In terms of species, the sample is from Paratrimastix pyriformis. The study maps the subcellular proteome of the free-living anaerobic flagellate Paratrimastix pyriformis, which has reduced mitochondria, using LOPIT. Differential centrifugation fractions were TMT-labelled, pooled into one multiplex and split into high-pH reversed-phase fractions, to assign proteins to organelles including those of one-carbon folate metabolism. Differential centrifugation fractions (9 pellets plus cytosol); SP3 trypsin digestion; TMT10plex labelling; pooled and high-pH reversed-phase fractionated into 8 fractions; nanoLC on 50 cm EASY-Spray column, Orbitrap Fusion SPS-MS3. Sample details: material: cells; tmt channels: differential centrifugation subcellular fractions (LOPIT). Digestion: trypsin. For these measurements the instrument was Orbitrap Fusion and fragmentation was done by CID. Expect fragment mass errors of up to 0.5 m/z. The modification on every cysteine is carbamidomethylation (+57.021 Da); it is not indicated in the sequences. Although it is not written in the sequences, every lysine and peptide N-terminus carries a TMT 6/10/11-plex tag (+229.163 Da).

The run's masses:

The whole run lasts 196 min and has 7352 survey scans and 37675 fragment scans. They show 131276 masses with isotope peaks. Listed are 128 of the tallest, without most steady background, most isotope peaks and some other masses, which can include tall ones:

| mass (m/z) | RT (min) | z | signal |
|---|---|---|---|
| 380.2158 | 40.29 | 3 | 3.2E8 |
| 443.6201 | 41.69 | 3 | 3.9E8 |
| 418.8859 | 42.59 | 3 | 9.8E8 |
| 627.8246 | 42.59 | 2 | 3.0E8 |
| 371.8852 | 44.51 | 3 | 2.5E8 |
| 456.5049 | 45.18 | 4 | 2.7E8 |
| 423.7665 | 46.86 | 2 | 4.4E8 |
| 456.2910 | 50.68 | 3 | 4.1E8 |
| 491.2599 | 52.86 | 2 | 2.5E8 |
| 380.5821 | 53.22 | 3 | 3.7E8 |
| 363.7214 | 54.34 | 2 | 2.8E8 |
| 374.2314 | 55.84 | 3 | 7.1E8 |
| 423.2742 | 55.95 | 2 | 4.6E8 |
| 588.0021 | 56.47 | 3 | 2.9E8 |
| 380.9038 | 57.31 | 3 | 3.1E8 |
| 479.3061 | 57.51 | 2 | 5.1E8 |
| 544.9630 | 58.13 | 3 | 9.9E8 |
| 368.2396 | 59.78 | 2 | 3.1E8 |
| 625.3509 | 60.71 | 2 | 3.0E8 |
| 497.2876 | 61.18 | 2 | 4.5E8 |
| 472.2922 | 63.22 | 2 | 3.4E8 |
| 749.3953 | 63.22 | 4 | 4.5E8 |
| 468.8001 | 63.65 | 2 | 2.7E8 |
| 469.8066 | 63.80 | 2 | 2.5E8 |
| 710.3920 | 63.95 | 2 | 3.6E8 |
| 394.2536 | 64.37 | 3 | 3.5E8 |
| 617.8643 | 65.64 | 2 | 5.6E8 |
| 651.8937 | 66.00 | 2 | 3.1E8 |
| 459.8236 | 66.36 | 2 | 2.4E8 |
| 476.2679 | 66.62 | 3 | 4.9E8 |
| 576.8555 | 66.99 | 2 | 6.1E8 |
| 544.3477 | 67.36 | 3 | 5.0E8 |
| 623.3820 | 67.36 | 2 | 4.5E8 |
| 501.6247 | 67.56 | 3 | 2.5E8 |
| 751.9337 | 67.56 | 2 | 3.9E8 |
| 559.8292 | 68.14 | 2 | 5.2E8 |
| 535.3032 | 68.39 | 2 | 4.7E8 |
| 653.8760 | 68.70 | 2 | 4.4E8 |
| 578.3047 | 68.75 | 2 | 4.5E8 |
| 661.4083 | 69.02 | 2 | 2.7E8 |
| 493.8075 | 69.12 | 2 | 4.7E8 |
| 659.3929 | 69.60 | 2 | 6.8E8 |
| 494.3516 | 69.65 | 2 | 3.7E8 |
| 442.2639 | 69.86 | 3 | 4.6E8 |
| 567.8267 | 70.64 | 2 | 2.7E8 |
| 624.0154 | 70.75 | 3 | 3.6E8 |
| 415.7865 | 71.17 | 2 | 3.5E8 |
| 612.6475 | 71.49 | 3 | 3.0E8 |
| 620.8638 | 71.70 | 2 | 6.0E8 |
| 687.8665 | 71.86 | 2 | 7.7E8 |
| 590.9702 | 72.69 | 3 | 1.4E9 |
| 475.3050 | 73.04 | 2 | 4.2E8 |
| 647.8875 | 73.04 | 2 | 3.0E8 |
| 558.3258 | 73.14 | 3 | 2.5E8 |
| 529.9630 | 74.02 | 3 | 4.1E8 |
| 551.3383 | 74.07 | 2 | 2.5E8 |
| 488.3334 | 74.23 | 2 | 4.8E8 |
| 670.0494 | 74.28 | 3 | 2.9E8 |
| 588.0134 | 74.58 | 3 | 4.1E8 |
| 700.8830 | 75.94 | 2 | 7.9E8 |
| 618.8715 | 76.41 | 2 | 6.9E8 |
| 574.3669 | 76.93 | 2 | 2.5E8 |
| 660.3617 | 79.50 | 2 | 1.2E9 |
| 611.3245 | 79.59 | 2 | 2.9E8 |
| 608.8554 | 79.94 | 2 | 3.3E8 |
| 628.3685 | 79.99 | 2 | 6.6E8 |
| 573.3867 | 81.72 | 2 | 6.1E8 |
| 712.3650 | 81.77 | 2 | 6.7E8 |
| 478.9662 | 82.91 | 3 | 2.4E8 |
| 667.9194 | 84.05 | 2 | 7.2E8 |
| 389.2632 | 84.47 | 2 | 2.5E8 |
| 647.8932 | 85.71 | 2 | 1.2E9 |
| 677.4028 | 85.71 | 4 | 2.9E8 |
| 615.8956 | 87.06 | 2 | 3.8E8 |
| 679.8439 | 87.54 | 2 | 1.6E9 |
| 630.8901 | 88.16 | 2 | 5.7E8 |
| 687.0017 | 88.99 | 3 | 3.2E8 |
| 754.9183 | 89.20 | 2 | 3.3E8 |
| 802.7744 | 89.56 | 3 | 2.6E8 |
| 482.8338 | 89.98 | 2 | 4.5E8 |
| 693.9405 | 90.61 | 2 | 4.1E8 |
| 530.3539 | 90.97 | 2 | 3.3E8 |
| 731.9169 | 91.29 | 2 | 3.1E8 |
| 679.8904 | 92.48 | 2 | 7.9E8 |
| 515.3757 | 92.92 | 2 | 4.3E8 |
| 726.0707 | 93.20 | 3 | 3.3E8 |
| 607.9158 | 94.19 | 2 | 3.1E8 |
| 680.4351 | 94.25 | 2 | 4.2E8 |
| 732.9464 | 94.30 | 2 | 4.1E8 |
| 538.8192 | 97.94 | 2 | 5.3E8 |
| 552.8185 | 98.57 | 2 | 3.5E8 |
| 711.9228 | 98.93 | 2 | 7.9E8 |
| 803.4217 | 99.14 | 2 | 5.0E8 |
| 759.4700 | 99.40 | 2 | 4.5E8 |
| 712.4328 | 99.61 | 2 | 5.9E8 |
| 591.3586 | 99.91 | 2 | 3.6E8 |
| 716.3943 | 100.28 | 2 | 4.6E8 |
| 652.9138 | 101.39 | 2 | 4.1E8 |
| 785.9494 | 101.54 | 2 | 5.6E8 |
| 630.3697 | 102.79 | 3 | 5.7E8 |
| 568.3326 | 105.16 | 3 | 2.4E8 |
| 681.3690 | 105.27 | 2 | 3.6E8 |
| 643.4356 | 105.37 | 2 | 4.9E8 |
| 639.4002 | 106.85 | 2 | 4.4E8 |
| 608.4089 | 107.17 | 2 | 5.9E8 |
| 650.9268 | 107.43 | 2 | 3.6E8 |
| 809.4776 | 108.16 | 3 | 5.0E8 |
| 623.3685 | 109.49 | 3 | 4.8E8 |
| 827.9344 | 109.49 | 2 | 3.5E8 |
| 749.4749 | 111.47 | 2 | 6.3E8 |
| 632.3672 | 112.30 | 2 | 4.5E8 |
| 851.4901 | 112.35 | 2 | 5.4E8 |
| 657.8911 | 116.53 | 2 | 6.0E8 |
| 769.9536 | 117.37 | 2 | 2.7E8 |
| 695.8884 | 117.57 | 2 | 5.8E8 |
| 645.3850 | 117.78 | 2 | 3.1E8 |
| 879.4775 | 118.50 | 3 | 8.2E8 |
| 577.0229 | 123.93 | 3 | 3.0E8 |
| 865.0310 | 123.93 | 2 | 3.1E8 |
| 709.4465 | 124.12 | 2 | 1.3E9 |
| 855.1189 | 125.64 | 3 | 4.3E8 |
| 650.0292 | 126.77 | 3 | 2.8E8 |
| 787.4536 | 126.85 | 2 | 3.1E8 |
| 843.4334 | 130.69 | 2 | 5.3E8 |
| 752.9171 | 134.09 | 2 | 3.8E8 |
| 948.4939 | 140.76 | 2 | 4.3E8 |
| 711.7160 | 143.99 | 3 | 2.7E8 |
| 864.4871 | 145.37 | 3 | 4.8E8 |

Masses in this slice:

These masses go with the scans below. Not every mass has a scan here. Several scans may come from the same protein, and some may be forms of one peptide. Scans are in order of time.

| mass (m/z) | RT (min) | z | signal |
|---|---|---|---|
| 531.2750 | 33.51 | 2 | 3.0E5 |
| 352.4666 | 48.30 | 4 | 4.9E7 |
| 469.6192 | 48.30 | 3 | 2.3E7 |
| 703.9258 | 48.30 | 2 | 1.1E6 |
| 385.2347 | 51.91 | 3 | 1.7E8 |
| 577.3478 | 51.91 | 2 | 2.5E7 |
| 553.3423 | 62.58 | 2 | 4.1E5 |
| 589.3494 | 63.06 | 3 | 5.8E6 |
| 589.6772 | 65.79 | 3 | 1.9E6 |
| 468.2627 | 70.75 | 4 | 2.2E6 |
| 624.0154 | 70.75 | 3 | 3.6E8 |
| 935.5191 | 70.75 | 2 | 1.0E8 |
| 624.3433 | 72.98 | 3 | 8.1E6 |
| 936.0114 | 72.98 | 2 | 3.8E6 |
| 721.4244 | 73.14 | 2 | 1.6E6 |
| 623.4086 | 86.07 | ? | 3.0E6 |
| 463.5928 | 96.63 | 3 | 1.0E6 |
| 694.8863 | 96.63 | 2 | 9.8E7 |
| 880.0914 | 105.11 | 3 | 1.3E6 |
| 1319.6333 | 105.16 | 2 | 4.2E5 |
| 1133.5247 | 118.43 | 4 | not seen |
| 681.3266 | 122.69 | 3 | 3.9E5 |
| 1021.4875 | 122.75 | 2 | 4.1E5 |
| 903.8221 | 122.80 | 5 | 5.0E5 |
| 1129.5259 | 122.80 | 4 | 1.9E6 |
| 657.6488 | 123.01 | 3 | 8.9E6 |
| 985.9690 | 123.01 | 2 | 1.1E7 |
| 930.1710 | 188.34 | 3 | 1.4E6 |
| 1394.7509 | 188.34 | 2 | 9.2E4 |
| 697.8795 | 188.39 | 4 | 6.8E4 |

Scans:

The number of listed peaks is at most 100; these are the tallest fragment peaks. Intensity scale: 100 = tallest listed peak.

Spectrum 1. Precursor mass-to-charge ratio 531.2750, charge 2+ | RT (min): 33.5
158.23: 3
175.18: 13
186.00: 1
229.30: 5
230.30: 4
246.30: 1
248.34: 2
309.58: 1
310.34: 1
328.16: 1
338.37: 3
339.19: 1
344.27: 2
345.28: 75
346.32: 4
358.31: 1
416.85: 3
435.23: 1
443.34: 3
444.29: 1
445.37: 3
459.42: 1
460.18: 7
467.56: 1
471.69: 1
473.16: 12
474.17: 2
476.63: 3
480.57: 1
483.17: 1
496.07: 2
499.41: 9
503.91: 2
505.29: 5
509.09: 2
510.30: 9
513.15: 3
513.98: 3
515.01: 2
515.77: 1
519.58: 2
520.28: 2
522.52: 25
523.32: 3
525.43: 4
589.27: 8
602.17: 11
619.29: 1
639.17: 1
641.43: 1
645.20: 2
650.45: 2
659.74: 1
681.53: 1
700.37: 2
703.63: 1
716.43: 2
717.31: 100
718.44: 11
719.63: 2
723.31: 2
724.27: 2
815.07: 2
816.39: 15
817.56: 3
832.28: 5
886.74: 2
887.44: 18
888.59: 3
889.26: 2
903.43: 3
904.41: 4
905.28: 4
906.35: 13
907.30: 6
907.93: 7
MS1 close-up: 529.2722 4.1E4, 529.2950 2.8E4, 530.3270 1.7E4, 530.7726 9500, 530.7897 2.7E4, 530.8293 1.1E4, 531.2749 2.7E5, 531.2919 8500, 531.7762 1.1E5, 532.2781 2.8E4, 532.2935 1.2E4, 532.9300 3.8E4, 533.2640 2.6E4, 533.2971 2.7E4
Peptide matches:
1. NEEDVAR (high, 98%)
Protein: Glycine-rich RNA binding protein (PAPYR_9071, A0ABQ8U990)
Fragment annotation: 717.31 b4 | 345.28 y3 | 522.52 precursor-H2O 2+ | 887.44 b6 | 816.39 b5 | 175.18 y1 | 473.16 b2 | 602.17 b3 | 589.27 y5 | 460.18 y4 | 445.37 a2 | 888.59 b6 iso1 | 443.34 y4-NH3 | 158.23 y1-NH3 | 817.56 b5 iso1 | 344.27 b1 | 474.17 b2 iso1

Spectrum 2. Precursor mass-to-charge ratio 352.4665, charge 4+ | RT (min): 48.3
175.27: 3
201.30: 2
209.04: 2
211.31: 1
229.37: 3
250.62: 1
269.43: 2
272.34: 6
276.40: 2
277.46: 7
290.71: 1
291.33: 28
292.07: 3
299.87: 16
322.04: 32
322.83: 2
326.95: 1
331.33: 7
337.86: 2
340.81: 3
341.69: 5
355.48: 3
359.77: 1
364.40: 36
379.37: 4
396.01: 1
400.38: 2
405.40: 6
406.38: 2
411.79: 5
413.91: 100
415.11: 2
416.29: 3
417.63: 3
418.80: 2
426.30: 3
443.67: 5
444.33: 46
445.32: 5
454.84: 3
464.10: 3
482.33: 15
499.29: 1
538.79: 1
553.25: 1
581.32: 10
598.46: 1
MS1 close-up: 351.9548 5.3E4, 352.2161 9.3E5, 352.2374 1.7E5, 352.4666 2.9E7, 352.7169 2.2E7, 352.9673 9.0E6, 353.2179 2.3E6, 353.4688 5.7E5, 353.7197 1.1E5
Peptide matches:
1. TIHVEVARPR (high, 99%)
Protein: Glycine-rich RNA binding protein (PAPYR_9071, A0ABQ8U990)
Fragment annotation: 413.91 y7 2+ | 444.33 b2 | 364.40 y6 2+ | 322.04 y8 3+ | 291.33 b3 2+ or y5-NH3 2+ | 299.87 y5 2+ | 482.33 y8 2+ or y4-NH3 | 581.32 b3 | 331.33 b1 | 272.34 y2 | 445.32 b2 iso1 | 175.27 y1 | 454.84 b6 2+

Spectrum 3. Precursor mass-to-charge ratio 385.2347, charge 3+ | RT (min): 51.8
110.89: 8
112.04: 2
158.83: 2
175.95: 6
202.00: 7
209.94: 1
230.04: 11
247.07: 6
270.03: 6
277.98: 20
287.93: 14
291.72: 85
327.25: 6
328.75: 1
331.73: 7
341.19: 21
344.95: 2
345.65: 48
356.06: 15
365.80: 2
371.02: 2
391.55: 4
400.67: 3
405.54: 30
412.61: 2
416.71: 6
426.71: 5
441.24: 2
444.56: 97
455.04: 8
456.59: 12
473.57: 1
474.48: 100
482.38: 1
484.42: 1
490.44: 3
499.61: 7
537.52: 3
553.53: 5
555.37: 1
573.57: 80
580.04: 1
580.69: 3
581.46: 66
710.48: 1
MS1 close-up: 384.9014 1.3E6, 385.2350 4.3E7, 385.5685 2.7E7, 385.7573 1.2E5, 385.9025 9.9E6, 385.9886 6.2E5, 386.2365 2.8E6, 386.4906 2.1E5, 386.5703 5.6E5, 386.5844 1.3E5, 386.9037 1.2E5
Compared with scan 2, the neutral mass is about 253.15 Da lighter. Shared peaks include scan 2's b2, b3 and b6 2+.
Peptide matches:
1. TIHVEVAR (high, 99%)
Protein: Glycine-rich RNA binding protein (PAPYR_9071, A0ABQ8U990)
Fragment annotation: 474.48 y4 | 444.56 b2 | 573.57 y5 | 581.46 b3 | 345.65 y3 | 405.54 b5 2+ | 341.19 b4 2+ | 356.06 y6 2+ | 456.59 y4-H2O | 455.04 b6 2+ | 553.53 a3 | 490.44 b7 2+

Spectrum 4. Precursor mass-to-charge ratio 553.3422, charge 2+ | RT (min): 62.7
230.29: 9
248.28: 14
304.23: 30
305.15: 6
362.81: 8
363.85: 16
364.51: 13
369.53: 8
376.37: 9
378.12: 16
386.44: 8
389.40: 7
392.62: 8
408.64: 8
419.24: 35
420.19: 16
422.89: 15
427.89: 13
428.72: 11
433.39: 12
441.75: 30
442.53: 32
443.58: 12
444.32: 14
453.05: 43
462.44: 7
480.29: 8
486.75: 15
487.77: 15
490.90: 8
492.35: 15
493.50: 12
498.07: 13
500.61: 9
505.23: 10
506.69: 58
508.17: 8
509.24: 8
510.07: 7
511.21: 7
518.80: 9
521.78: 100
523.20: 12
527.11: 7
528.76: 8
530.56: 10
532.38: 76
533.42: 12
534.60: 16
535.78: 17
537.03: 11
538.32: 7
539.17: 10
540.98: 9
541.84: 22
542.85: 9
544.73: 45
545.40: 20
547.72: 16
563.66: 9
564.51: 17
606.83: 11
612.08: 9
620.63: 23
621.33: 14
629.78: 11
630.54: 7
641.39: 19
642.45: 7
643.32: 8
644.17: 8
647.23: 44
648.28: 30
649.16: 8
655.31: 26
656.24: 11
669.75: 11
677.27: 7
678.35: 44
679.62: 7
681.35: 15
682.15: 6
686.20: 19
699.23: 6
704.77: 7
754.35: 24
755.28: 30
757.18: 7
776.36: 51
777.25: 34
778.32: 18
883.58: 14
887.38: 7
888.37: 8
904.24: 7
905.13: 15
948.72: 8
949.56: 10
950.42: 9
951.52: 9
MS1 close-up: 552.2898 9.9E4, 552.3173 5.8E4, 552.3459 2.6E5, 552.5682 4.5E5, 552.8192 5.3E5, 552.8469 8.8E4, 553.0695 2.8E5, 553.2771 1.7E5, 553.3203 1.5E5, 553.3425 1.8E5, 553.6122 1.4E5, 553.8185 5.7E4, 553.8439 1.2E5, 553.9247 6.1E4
Peptide matches: not identified

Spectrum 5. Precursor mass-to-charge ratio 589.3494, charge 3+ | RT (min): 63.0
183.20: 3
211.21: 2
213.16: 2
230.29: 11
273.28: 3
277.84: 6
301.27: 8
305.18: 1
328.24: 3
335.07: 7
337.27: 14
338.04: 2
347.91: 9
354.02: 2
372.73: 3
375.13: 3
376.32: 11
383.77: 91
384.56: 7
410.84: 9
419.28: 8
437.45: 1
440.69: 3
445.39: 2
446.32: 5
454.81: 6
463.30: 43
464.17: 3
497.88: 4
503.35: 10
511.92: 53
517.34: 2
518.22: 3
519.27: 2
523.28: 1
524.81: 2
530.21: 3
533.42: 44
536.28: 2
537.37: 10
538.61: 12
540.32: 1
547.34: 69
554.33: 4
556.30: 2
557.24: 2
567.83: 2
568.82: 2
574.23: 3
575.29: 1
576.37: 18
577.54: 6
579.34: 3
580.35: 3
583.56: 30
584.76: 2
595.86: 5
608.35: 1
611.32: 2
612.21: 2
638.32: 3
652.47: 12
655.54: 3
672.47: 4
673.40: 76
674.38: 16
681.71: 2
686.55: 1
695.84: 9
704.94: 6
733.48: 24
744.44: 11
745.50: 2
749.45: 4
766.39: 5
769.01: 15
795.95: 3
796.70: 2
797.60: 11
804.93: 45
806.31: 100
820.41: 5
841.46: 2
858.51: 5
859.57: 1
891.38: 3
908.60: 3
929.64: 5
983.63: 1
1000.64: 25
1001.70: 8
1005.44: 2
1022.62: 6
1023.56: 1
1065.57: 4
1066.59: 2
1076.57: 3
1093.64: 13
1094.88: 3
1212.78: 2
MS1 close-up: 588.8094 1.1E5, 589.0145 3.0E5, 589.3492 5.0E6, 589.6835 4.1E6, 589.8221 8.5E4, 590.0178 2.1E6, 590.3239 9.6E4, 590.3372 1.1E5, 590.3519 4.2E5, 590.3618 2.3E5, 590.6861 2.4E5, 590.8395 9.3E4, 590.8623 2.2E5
Peptide matches:
1. APRPDAANAPLSK (high, 99%)
Protein: Glycine-rich RNA binding protein (PAPYR_9071, A0ABQ8U990)
Fragment annotation: 383.77 b5 2+ | 673.40 y4 | 547.34 b9 2+ | 511.92 b8 2+ | 463.30 y2 | 583.56 precursor-H2O 3+ | 1000.64 y8 | 733.48 y12 2+ | 576.37 y3 | 674.38 y4 iso1 | 337.27 y4 2+ | 1093.64 b9 | 652.47 b11 2+ | 538.61 b9-H2O 2+ or b9-NH3 2+ | 376.32 y1 | 744.44 y5 | 537.37 b3-NH3 | 695.84 b12 2+ | 419.28 b6 2+ | 1001.70 y8 iso1 | 301.27 b1 | 577.54 y3 iso1 | 454.81 b7 2+ | 1022.62 b8 | 595.86 b10 2+ | 929.64 y7 | 766.39 b5 | 820.41 b6-NH3 | 858.51 y6 | 749.45 b5-NH3 | 554.33 b3 | 464.17 y2 iso1 | 908.60 b7 | 1076.57 b9-NH3 | 273.28 a1 | 372.73 y5 2+ | 445.39 y2-H2O | 1212.78 y10 | 745.50 y5 iso1 | 1023.56 b8 iso1 | 859.57 y6 iso1

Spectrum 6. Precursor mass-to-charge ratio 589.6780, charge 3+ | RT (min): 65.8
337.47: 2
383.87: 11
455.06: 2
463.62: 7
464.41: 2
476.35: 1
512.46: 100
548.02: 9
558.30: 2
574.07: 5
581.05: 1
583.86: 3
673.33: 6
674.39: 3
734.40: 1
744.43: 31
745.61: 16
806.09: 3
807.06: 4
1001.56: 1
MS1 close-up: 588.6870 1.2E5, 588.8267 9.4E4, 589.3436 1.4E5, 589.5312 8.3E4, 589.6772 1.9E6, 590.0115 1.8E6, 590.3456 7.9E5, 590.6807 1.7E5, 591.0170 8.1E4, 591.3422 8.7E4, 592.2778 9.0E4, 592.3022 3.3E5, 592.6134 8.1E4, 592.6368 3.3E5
Compared with scan 5, the neutral mass is about 0.99 Da heavier. Recurring here: that scan's b5 2+, y4 and y5.
Peptide matches:
1. APRPDAAN(deam)APLSK (high, 98%)
Protein: Glycine-rich RNA binding protein (PAPYR_9071, A0ABQ8U990)
Fragment annotation: 512.46 b8 2+ | 744.43 y5 | 745.61 y5 iso1 | 383.87 b5 2+ | 548.02 b9 2+ | 673.33 y4 | 674.39 y4 iso1 | 583.86 precursor-H2O 3+ | 1001.56 y8

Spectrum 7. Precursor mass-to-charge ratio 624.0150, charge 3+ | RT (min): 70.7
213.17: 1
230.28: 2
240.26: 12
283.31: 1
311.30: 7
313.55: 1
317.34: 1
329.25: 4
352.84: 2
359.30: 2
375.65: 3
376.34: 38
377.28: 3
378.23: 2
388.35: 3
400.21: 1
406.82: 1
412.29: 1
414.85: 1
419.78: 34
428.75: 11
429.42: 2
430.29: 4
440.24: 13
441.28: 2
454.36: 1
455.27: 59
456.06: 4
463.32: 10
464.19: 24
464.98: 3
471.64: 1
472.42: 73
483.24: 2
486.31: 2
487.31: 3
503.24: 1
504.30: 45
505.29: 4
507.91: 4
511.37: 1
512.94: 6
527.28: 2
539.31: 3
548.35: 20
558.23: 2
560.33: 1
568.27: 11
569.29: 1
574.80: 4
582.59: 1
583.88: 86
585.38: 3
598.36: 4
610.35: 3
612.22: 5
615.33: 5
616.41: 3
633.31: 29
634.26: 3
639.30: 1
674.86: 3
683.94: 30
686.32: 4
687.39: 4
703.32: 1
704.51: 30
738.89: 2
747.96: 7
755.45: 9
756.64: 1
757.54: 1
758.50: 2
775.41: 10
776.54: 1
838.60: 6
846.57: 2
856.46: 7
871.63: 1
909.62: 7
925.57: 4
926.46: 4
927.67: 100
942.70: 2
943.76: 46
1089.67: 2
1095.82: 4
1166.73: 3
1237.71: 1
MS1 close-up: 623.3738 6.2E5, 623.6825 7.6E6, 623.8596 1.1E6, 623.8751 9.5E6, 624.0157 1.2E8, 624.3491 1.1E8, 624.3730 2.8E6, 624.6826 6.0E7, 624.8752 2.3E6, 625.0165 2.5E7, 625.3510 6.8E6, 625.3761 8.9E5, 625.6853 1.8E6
Peptide matches:
1. EAPVETAPAAAEQK (high, 99%)
Protein: Glycine-rich RNA binding protein (PAPYR_9071, A0ABQ8U990)
Fragment annotation: 927.67 b7 | 583.88 b10 2+ | 472.42 y7 2+ | 455.27 b7-H2O 2+ | 943.76 y7 | 504.30 y2 | 376.34 y1 | 704.51 y4 | 683.94 b12 2+ | 633.31 y3 | 464.19 b7 2+ | 548.35 b9 2+ | 428.75 b6 2+ | 463.32 y7-H2O 2+ | 775.41 y5 | 755.45 b5 | 856.46 b6 | 909.62 b7-H2O | 512.94 b8 2+ | 615.33 y3-H2O | 430.29 b2 | 505.29 y2 iso1 | 687.39 y4-NH3 | 574.80 b10-H2O 2+ | 507.91 y8 2+ | 925.57 y7-H2O | 1166.73 b10 | 377.28 y1 iso1 | 634.26 y3 iso1 | 487.31 y2-NH3 | 610.35 b11-H2O 2+ | 388.35 y5 2+ | 674.86 b12-H2O 2+ | 539.31 b9-H2O 2+ | 527.28 b3 | 846.57 y6 | 776.54 y5 iso1 | 756.64 b5 iso1

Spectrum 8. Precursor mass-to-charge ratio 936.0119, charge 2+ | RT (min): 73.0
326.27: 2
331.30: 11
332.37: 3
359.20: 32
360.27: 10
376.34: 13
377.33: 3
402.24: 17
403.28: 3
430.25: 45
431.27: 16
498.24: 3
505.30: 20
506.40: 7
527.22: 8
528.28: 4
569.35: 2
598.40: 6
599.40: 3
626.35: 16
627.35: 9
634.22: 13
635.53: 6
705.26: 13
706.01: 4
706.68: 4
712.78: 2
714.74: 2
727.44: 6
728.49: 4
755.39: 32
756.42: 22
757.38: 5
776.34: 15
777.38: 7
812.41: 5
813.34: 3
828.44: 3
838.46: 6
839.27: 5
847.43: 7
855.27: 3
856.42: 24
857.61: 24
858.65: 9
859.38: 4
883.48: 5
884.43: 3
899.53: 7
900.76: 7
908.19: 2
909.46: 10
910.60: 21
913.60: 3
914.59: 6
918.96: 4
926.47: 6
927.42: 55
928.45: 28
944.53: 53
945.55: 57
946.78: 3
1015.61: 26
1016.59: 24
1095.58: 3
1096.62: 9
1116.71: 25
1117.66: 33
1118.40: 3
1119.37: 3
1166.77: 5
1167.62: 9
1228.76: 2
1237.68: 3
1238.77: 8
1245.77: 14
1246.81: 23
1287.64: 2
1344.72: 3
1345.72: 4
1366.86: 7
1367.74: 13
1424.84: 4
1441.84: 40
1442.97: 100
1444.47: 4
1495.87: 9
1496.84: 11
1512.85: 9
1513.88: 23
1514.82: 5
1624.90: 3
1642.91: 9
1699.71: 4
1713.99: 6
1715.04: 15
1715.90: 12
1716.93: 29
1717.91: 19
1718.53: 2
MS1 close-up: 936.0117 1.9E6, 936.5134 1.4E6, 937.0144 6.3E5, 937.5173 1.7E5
Compared with scan 7, this peptide measures about 0.99 Da heavier. Recurring here: scan 7's b2, b3, b5, b6 and y1.
Peptide matches:
1. EAPVETAPAAAEQ(deam)K (high, 99%)
Protein: Glycine-rich RNA binding protein (PAPYR_9071, A0ABQ8U990)
Fragment annotation: 944.53 y7 | 430.25 b2 | 1441.84 y12 | 359.20 b1 | 755.39 b5 | 1015.61 y8 | 1116.71 y9 | 856.42 b6 | 505.30 y2 | 402.24 a2 | 626.35 b4 | 431.27 b2 iso1 | 776.34 y5 | 1245.77 y10 | 705.26 y4 | 634.22 y3 | 376.34 y1 | 331.30 a1 | 909.46 b7-H2O | 360.27 b1 iso1 | 1512.85 y13 | 1495.87 b13 or y13-NH3 | 527.22 b3 | 506.40 y2 iso1 | 847.43 y6 | 777.38 y5 iso1 | 899.53 a7 | 598.40 a4 | 838.46 b6-H2O | 727.44 a5 | 926.47 y7-H2O | 1424.84 y12-NH3 | 1095.58 b9 | 1344.72 y11 | 1237.68 b11 | 377.33 y1 iso1 | 828.44 a6

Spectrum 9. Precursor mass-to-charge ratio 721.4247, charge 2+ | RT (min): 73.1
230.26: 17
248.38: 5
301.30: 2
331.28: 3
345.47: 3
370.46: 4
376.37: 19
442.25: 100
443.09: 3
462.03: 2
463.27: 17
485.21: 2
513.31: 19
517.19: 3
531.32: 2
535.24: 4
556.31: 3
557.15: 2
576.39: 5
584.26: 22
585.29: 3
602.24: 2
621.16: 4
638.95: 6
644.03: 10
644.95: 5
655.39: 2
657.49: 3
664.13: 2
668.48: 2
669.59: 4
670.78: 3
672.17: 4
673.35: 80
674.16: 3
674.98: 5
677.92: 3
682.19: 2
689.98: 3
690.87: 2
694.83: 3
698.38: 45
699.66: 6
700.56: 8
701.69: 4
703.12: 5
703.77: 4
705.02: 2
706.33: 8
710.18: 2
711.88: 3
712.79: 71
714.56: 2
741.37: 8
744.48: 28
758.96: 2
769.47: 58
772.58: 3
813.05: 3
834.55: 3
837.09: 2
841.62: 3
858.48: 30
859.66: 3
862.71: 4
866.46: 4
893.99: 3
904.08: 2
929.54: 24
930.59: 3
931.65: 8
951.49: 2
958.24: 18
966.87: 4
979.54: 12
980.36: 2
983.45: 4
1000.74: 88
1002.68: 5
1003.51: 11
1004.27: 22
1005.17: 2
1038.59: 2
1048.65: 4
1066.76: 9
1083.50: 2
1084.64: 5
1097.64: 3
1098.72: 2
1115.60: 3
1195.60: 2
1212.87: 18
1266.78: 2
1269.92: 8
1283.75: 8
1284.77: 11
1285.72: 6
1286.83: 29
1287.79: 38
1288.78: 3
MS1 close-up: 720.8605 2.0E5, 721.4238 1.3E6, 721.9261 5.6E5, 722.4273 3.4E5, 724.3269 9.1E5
Compared with scan 5, this peptide measures about 324.19 Da lighter. Shared peaks include that scan's y1, y2, y3, y4, y5, y6, y7 and y8. Shifted by that mass: that scan's b5 to 442.25 (b2 here), b7 to 584.26 (b4 here), b8 to 698.38 (b5 here), b9 to 769.47 (b6 here).
Peptide matches:
1. PDAANAPLSK (high, 99%)
Protein: Glycine-rich RNA binding protein (PAPYR_9071, A0ABQ8U990)
Fragment annotation: 442.25 b2 | 1000.74 y8 | 673.35 y4 | 712.79 precursor-H2O 2+ | 769.47 b6 | 698.38 b5 | 858.48 y6 | 744.48 y5 | 929.54 y7 | 584.26 b4 | 513.31 b3 | 376.37 y1 | 463.27 y2 | 979.54 b8 | 1066.76 b9 | 741.37 a6 | 576.39 y3 | 866.46 b7 | 1048.65 b9-H2O | 674.16 y4 iso1 | 1115.60 y9 | 443.09 b2 iso1 | 1097.64 y9-H2O | 859.66 y6 iso1 | 930.59 y7 iso1 | 556.31 a4 | 585.29 b4 iso1 | 980.36 b8 iso1 | 655.39 y4-H2O | 485.21 a3 | 1038.59 a9

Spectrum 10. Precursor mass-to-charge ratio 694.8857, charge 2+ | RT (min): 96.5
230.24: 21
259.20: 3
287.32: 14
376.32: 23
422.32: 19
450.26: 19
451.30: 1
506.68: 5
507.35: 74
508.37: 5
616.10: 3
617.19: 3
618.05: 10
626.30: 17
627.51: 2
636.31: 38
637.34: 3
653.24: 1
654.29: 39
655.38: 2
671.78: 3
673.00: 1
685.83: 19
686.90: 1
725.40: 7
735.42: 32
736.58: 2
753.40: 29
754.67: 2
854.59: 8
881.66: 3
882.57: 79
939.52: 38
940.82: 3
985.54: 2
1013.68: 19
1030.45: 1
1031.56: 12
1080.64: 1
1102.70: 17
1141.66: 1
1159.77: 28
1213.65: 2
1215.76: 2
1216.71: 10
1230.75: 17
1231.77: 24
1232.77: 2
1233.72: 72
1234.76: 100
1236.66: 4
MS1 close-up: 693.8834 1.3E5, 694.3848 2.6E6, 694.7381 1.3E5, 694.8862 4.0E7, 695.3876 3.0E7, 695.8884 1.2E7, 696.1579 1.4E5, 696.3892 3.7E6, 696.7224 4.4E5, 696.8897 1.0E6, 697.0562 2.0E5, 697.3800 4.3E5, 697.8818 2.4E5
Peptide matches:
1. GYGFVEMK (high, 99%)
Protein: Glycine-rich RNA binding protein (PAPYR_9071, A0ABQ8U990)
Fragment annotation: 882.57 y5 | 507.35 y2 or b3 | 654.29 b4 | 636.31 y3 | 939.52 y6 | 735.42 y4 | 753.40 b5 | 376.32 y1 | 422.32 a2 | 1013.68 b7 | 450.26 b2 | 685.83 precursor-H2O 2+ | 626.30 a4 | 1102.70 y7 | 287.32 b1 | 854.59 a6 | 725.40 a5 | 259.20 a1 | 637.34 y3 iso1 | 655.38 b4 iso1 | 985.54 a7 | 736.58 y4 iso1 | 451.30 b2 iso1

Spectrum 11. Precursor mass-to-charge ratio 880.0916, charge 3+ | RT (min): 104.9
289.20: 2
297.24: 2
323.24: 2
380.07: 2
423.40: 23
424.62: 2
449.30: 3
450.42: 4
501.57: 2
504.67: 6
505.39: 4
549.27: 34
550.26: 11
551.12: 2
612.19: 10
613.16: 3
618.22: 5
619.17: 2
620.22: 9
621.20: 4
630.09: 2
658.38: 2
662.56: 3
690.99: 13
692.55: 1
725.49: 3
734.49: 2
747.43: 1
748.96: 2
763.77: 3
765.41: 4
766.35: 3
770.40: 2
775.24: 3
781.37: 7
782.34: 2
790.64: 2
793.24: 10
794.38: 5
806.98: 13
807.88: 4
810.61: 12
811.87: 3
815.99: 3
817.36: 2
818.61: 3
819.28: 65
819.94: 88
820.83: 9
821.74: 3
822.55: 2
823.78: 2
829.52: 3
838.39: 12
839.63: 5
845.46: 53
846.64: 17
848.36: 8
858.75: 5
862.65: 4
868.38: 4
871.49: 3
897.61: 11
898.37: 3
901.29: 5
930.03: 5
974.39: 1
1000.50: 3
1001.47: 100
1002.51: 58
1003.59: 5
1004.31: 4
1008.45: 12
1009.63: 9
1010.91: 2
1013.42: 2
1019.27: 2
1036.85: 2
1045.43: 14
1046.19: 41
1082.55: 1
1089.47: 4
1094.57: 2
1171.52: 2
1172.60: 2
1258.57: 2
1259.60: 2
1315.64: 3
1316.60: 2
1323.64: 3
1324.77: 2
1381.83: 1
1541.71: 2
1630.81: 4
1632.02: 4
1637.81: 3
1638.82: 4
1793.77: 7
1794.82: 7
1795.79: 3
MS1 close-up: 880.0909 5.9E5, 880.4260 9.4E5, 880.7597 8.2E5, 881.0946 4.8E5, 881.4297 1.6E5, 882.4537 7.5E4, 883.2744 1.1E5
Peptide matches:
1. GYPAYGYPPQGSYYPQAPYGGR (high, 99%)
Protein: Glycine-rich RNA binding protein (PAPYR_9071, A0ABQ8U990)
Fragment annotation: 1001.47 b7 | 819.28 y15 2+ | 1002.51 b7 iso1 | 845.46 y8 | 549.27 y5 | 423.40 y8 2+ | 846.64 y8 iso1 | 1045.43 b17 2+ | 690.99 b11 2+ | 806.98 b13-H2O 2+ | 838.39 b6 | 1008.45 y9 | 810.61 y15-H2O 2+ | 550.26 y5 iso1 | 897.61 b14 2+ | 1009.63 y9 iso1 | 620.22 y6 | 781.37 b5 | 1794.82 b14 iso1 | 1793.77 b14 | 504.67 y9 2+ | 618.22 b4 | 1630.81 b13 | 621.20 y6 iso1 | 1638.82 y15 iso1 | 815.99 b13 2+ | 1637.81 y15 | 1315.64 y12 | 725.49 b12-H2O 2+ | 1323.64 b10 | 734.49 b12 2+ | 619.17 b4 iso1 | 1171.52 y10 | 1324.77 b10 iso1 | 1010.91 y18 2+ | 1258.57 y11 | 1259.60 y11 iso1 | 782.34 b5 iso1 | 1316.60 y12 iso1

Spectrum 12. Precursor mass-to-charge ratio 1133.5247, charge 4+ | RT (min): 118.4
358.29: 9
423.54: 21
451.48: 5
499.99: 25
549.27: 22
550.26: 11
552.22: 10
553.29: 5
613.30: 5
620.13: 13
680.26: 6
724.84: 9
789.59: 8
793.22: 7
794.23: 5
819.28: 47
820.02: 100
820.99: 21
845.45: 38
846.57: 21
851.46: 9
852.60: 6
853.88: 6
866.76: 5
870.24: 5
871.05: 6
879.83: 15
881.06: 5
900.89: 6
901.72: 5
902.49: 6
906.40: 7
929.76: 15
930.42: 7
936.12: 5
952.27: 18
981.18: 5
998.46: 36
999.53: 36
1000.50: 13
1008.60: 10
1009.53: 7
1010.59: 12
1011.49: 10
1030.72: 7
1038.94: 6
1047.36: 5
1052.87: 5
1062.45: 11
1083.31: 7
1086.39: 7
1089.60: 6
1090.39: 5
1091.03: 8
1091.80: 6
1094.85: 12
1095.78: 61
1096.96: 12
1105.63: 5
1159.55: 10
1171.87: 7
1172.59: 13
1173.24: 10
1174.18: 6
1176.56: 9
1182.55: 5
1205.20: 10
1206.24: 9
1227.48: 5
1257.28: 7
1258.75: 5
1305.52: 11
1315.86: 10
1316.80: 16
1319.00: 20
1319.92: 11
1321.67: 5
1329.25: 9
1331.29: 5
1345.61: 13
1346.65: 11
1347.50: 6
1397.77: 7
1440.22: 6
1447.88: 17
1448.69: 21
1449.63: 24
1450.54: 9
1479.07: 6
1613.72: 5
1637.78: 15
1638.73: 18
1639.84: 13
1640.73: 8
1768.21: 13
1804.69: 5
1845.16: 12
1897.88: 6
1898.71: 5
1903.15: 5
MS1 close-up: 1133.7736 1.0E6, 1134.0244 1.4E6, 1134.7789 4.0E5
Against scan 11, the neutral mass is about 1892.82 Da heavier. Recurring here: that scan's y5, y8, y9, y15 and y15 2+.
Peptide matches:
1. GAPPQGNM(ox)PPQQGAYYGYGYPAYGYPPQGSYYPQAPYGGR (high, 99%)
Protein: Glycine-rich RNA binding protein (PAPYR_9071, A0ABQ8U990)
Fragment annotation: 819.28 y15 2+ | 845.45 y8 | 998.46 b8 | 499.99 b8 2+ | 549.27 y5 | 1448.69 b12 | 846.57 y8 iso1 | 1638.73 y15 iso1 | 1447.88 b25 2+ | 1637.78 y15 | 1094.85 y20 2+ | 550.26 y5 iso1 | 552.22 b4 | 1008.60 y9 | 1205.20 y22 2+ | 358.29 b2 | 1176.56 y21 2+ | 724.84 b12 2+ | 851.46 b7 | 1009.53 y9 iso1 | 900.89 y16 2+ | 680.26 b5 | 852.60 b7 iso1 | 1897.88 y34 2+

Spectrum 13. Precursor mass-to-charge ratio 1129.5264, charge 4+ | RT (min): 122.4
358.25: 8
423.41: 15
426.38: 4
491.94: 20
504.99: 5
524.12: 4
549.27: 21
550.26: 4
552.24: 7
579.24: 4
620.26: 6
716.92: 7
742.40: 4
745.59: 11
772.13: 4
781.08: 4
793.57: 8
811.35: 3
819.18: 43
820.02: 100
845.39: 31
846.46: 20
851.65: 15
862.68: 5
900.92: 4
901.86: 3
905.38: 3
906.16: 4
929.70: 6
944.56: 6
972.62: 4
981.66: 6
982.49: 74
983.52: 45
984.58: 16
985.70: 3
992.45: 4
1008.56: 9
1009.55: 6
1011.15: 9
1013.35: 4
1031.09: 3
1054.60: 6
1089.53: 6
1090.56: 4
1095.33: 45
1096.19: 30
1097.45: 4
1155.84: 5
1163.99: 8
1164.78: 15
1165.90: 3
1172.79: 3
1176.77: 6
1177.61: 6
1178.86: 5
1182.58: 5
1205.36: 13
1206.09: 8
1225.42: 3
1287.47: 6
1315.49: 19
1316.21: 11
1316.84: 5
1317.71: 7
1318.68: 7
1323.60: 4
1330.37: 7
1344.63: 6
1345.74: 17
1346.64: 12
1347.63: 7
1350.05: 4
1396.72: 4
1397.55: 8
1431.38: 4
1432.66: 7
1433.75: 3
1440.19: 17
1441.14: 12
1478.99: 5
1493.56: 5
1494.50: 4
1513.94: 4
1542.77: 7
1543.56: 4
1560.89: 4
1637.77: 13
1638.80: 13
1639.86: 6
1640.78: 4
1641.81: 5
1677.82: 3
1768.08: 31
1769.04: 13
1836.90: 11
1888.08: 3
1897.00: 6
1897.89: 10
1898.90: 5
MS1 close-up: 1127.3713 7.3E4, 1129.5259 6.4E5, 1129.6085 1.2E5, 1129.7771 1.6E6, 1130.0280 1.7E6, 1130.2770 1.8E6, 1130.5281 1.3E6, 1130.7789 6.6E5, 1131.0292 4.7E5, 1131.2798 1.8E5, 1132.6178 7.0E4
Compared with scan 12, the neutral mass is about 15.99 Da lighter. Recurring here: that scan's y5, y8, y9, y15, y15 2+, y16 2+, y20 2+ and y22 2+. Moved by the same mass, divided by the ion's charge: scan 12's b8 to 982.49, b8 2+ to 491.94, b12 to 1432.66.
Peptide matches:
1. GAPPQGNMPPQQGAYYGYGYPAYGYPPQGSYYPQAPYGGR (high, 99%)
Protein: Glycine-rich RNA binding protein (PAPYR_9071, A0ABQ8U990)
Fragment annotation: 982.49 b8 | 983.52 b8 iso1 | 1095.33 y20 2+ | 819.18 y15 2+ | 845.39 y8 | 549.27 y5 | 846.46 y8 iso1 | 491.94 b8 2+ | 1315.49 y12 or y24 2+ | 423.41 y8 2+ | 1637.77 y15 | 1205.36 y22 2+ | 1638.80 y15 iso1 | 745.59 b13 2+ | 1011.15 y18 2+ | 1008.56 y9 | 358.25 b2 | 1163.99 b20 2+ | 552.24 b4 | 1432.66 b12 | 1009.55 y9 iso1 | 620.26 y6 | 1396.72 y25 2+ | 550.26 y5 iso1 | 1560.89 b14 | 900.92 y16 2+ | 1433.75 b12 iso1

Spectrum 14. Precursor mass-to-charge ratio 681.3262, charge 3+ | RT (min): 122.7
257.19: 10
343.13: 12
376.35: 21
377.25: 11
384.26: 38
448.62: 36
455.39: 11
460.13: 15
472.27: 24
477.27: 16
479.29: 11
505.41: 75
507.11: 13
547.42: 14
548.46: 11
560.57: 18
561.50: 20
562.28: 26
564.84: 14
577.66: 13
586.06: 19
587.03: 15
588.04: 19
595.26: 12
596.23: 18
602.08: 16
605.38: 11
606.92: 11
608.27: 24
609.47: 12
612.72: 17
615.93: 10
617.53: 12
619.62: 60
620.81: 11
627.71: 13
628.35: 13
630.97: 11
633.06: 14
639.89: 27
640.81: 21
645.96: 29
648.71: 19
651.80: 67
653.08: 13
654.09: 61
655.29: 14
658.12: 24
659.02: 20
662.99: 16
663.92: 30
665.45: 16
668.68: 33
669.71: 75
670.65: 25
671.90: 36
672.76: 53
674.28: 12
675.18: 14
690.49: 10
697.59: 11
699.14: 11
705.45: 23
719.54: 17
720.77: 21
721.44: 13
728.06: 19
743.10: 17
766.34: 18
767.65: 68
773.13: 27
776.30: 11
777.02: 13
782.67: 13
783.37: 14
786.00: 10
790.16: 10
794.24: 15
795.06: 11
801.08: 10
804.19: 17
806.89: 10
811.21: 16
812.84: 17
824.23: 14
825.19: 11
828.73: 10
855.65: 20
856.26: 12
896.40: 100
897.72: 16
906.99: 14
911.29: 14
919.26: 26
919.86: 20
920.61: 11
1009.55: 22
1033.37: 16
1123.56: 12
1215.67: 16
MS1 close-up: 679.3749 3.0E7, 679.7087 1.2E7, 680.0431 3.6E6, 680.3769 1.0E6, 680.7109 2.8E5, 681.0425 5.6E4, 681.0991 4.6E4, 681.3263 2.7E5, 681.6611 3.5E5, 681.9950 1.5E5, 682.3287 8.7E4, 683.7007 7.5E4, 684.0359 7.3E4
Peptide matches:
1. GYGFIELNDESQQQNA (high, 99%)
Protein: Glycine-rich RNA binding protein (PAPYR_9071, A0ABQ8U990)
Fragment annotation: 896.40 b6 | 505.41 b7 2+ | 654.09 b4 | 619.62 b9 2+ | 384.26 b5 2+ | 562.28 b8 2+ | 919.26 y8 | 1009.55 b7 | 919.86 b14 2+ | 588.04 y5 | 728.06 b11 2+ | 804.19 y7 | 1033.37 y9 | 460.13 y4 | 655.29 b4 iso1 | 675.18 y6 | 507.11 b3 | 1123.56 b8 | 479.29 a3

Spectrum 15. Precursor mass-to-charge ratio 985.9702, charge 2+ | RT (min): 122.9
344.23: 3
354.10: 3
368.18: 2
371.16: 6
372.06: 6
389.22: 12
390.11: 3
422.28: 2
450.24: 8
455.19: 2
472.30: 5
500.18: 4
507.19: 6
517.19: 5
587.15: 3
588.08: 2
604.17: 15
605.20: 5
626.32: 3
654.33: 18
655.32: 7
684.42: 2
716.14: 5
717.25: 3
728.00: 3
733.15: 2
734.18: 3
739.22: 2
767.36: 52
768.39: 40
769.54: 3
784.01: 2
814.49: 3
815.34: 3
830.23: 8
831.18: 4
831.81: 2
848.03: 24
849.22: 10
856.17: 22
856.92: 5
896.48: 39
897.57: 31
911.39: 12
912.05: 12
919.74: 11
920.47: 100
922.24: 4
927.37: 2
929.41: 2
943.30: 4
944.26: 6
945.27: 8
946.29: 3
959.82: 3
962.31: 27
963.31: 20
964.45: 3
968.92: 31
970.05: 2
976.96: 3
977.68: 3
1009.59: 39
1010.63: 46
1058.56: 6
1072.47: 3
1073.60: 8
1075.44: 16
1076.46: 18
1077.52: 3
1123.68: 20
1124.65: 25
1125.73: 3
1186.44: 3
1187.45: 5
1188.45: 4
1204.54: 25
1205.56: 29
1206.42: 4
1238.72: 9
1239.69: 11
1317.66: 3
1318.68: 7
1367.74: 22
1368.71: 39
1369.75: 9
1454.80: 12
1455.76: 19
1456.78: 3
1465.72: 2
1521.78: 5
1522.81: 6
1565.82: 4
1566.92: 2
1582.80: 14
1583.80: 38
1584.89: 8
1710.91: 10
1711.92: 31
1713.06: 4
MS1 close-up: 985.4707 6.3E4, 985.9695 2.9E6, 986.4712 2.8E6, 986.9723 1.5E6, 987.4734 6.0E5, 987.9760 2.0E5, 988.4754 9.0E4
Compared with scan 14, the neutral mass is about 71.03 Da lighter. Recurring here: that scan's b3, b4, b6, b7 and b8. Shifted by that mass: that scan's y4 to 389.22 (y3 here), y5 to 517.19 (y4 here), y6 to 604.17 (y5 here), y7 to 733.15 (y6 here), y8 to 848.03 (y7 here).
Peptide matches:
1. GYGFIELNDESQQQN (high, 99%)
Protein: Glycine-rich RNA binding protein (PAPYR_9071, A0ABQ8U990)
Fragment annotation: 767.36 b5 | 896.48 b6 | 1009.59 b7 | 962.31 y8 | 1204.54 y10 | 848.03 y7 | 1367.74 b10 | 963.31 y8 iso1 | 1123.68 b8 | 654.33 b4 | 1075.44 y9 | 604.17 y5 | 1582.80 b12 | 389.22 y3 | 1454.80 b11 | 1710.91 b13 | 849.22 y7 iso1 | 1238.72 b9 | 450.24 b2 | 945.27 y8-NH3 | 830.23 y7-H2O | 655.32 b4 iso1 | 371.16 y3-H2O | 944.26 y8-H2O | 1522.81 y13 iso1 | 507.19 b3 | 517.19 y4 | 1187.45 y10-NH3 | 1521.78 y13 | 605.20 y5 iso1 | 1188.45 y10-NH3 iso1 | 500.18 y4-NH3 | 831.18 y7-H2O iso1 | 1565.82 b12-NH3 | 626.32 a4 | 1317.66 y11 | 390.11 y3 iso1 | 946.29 y8-NH3 iso1 | 587.15 y5-NH3 | 976.96 precursor-H2O 2+ | 1186.44 y10-H2O | 422.28 a2 | 1566.92 b12-NH3 iso1 | 733.15 y6

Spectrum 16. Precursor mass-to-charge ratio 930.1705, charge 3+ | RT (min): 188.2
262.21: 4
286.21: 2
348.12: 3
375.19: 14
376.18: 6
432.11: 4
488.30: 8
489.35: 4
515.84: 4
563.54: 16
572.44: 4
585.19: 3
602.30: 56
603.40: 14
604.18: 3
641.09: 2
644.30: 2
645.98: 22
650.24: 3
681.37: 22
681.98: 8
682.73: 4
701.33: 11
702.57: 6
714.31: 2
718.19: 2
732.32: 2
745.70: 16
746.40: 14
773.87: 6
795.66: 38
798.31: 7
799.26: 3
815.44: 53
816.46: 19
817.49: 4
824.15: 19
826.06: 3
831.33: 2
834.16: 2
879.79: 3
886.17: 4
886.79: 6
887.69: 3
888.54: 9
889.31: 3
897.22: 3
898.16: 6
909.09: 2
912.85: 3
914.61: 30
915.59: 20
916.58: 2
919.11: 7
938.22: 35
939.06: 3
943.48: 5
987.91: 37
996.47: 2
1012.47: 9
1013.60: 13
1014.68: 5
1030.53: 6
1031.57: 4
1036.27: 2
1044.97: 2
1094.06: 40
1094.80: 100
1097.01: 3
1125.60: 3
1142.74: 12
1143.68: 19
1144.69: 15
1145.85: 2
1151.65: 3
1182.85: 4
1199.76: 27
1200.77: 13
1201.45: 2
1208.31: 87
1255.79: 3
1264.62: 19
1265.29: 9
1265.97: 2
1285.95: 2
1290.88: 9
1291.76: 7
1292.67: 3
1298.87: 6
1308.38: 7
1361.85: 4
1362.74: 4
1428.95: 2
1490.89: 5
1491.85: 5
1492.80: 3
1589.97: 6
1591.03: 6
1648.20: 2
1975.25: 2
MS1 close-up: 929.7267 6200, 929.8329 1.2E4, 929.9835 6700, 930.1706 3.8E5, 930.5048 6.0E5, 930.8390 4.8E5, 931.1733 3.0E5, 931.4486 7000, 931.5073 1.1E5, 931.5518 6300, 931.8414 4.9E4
Peptide matches:
1. TTPDELGSLFAEVGEVVNVNIISR (high, 99%)
Protein: Glycine-rich RNA binding protein (PAPYR_9071, A0ABQ8U990)
Fragment annotation: 602.30 y5 | 815.44 y7 | 1094.06 b19 2+ | 795.66 b13 2+ | 987.91 b17 2+ | 938.22 b16 2+ | 914.61 y8 | 1199.76 y11 | 645.98 b10 2+ | 681.37 b11 2+ | 915.59 y8 iso1 | 816.46 y7 iso1 | 1143.68 b9 | 824.15 b14 2+ | 1264.62 b22 2+ | 745.70 b12 2+ | 1144.69 b9 iso1 | 375.19 y3 | 603.40 y5 iso1 | 1013.60 y9 | 1200.77 y11 iso1 | 1142.74 y10 | 701.33 y6 | 888.54 b15 2+ | 1012.47 b8-H2O | 488.30 y4 | 1030.53 b8 | 1491.85 b12 iso1 | 943.48 b7 | 1014.68 y9 iso1 | 1490.89 b12 | 1361.85 b11 | 1031.57 b8 iso1 | 262.21 y2 | 1362.74 b11 iso1 | 432.11 b2 | 644.30 b4 | 714.31 y13 2+

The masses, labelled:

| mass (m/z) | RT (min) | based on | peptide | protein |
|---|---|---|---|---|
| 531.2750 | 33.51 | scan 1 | NEEDVAR | Glycine-rich RNA binding protein (A0ABQ8U990) |
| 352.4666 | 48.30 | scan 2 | TIHVEVARPR | Glycine-rich RNA binding protein (A0ABQ8U990) |
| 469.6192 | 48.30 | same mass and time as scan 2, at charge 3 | TIHVEVARPR | Glycine-rich RNA binding protein (A0ABQ8U990) |
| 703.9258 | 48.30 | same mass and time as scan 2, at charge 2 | TIHVEVARPR | Glycine-rich RNA binding protein (A0ABQ8U990) |
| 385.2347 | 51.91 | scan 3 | TIHVEVAR | Glycine-rich RNA binding protein (A0ABQ8U990) |
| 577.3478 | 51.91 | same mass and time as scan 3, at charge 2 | TIHVEVAR | Glycine-rich RNA binding protein (A0ABQ8U990) |
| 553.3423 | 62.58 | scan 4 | unknown | - |
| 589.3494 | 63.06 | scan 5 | APRPDAANAPLSK | Glycine-rich RNA binding protein (A0ABQ8U990) |
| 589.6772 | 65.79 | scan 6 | APRPDAAN(deam)APLSK | Glycine-rich RNA binding protein (A0ABQ8U990) |
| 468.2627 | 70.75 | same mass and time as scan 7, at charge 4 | EAPVETAPAAAEQK | Glycine-rich RNA binding protein (A0ABQ8U990) |
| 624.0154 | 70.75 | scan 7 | EAPVETAPAAAEQK | Glycine-rich RNA binding protein (A0ABQ8U990) |
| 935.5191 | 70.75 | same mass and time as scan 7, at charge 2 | EAPVETAPAAAEQK | Glycine-rich RNA binding protein (A0ABQ8U990) |
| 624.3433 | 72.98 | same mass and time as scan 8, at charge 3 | EAPVETAPAAAEQ(deam)K | Glycine-rich RNA binding protein (A0ABQ8U990) |
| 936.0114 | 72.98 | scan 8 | EAPVETAPAAAEQ(deam)K | Glycine-rich RNA binding protein (A0ABQ8U990) |
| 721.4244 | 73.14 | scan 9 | PDAANAPLSK | Glycine-rich RNA binding protein (A0ABQ8U990) |
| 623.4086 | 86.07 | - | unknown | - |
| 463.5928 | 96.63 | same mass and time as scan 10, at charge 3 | GYGFVEMK | Glycine-rich RNA binding protein (A0ABQ8U990) |
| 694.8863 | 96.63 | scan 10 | GYGFVEMK | Glycine-rich RNA binding protein (A0ABQ8U990) |
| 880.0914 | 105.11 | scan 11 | GYPAYGYPPQGSYYPQAPYGGR | Glycine-rich RNA binding protein (A0ABQ8U990) |
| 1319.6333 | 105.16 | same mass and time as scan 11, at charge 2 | GYPAYGYPPQGSYYPQAPYGGR | Glycine-rich RNA binding protein (A0ABQ8U990) |
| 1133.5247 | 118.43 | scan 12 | GAPPQGNM(ox)PPQQGAYYGYGYPAYGYPPQGSYYPQAPYGGR | Glycine-rich RNA binding protein (A0ABQ8U990) |
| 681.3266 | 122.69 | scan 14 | GYGFIELNDESQQQNA | Glycine-rich RNA binding protein (A0ABQ8U990) |
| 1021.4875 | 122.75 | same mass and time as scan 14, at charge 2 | GYGFIELNDESQQQNA | Glycine-rich RNA binding protein (A0ABQ8U990) |
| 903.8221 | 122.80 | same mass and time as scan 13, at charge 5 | GAPPQGNMPPQQGAYYGYGYPAYGYPPQGSYYPQAPYGGR | Glycine-rich RNA binding protein (A0ABQ8U990) |
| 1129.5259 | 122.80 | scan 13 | GAPPQGNMPPQQGAYYGYGYPAYGYPPQGSYYPQAPYGGR | Glycine-rich RNA binding protein (A0ABQ8U990) |
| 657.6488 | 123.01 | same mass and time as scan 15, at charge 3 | GYGFIELNDESQQQN | Glycine-rich RNA binding protein (A0ABQ8U990) |
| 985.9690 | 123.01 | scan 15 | GYGFIELNDESQQQN | Glycine-rich RNA binding protein (A0ABQ8U990) |
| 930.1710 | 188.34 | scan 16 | TTPDELGSLFAEVGEVVNVNIISR | Glycine-rich RNA binding protein (A0ABQ8U990) |
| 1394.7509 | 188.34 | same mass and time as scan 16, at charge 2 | TTPDELGSLFAEVGEVVNVNIISR | Glycine-rich RNA binding protein (A0ABQ8U990) |
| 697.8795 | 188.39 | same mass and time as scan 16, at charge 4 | TTPDELGSLFAEVGEVVNVNIISR | Glycine-rich RNA binding protein (A0ABQ8U990) |

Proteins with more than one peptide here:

- Scans 1, 2, 3, 5, 6, 7, 8, 9, 10, 11, 12, 13, 14, 15 and 16: 12 peptides of Glycine-rich RNA binding protein (PAPYR_9071, A0ABQ8U990). These scans cover residues 297-320, 326-340, 354-363, 388-427, 437-449, 491-506 and 532-545 of its 547 residues.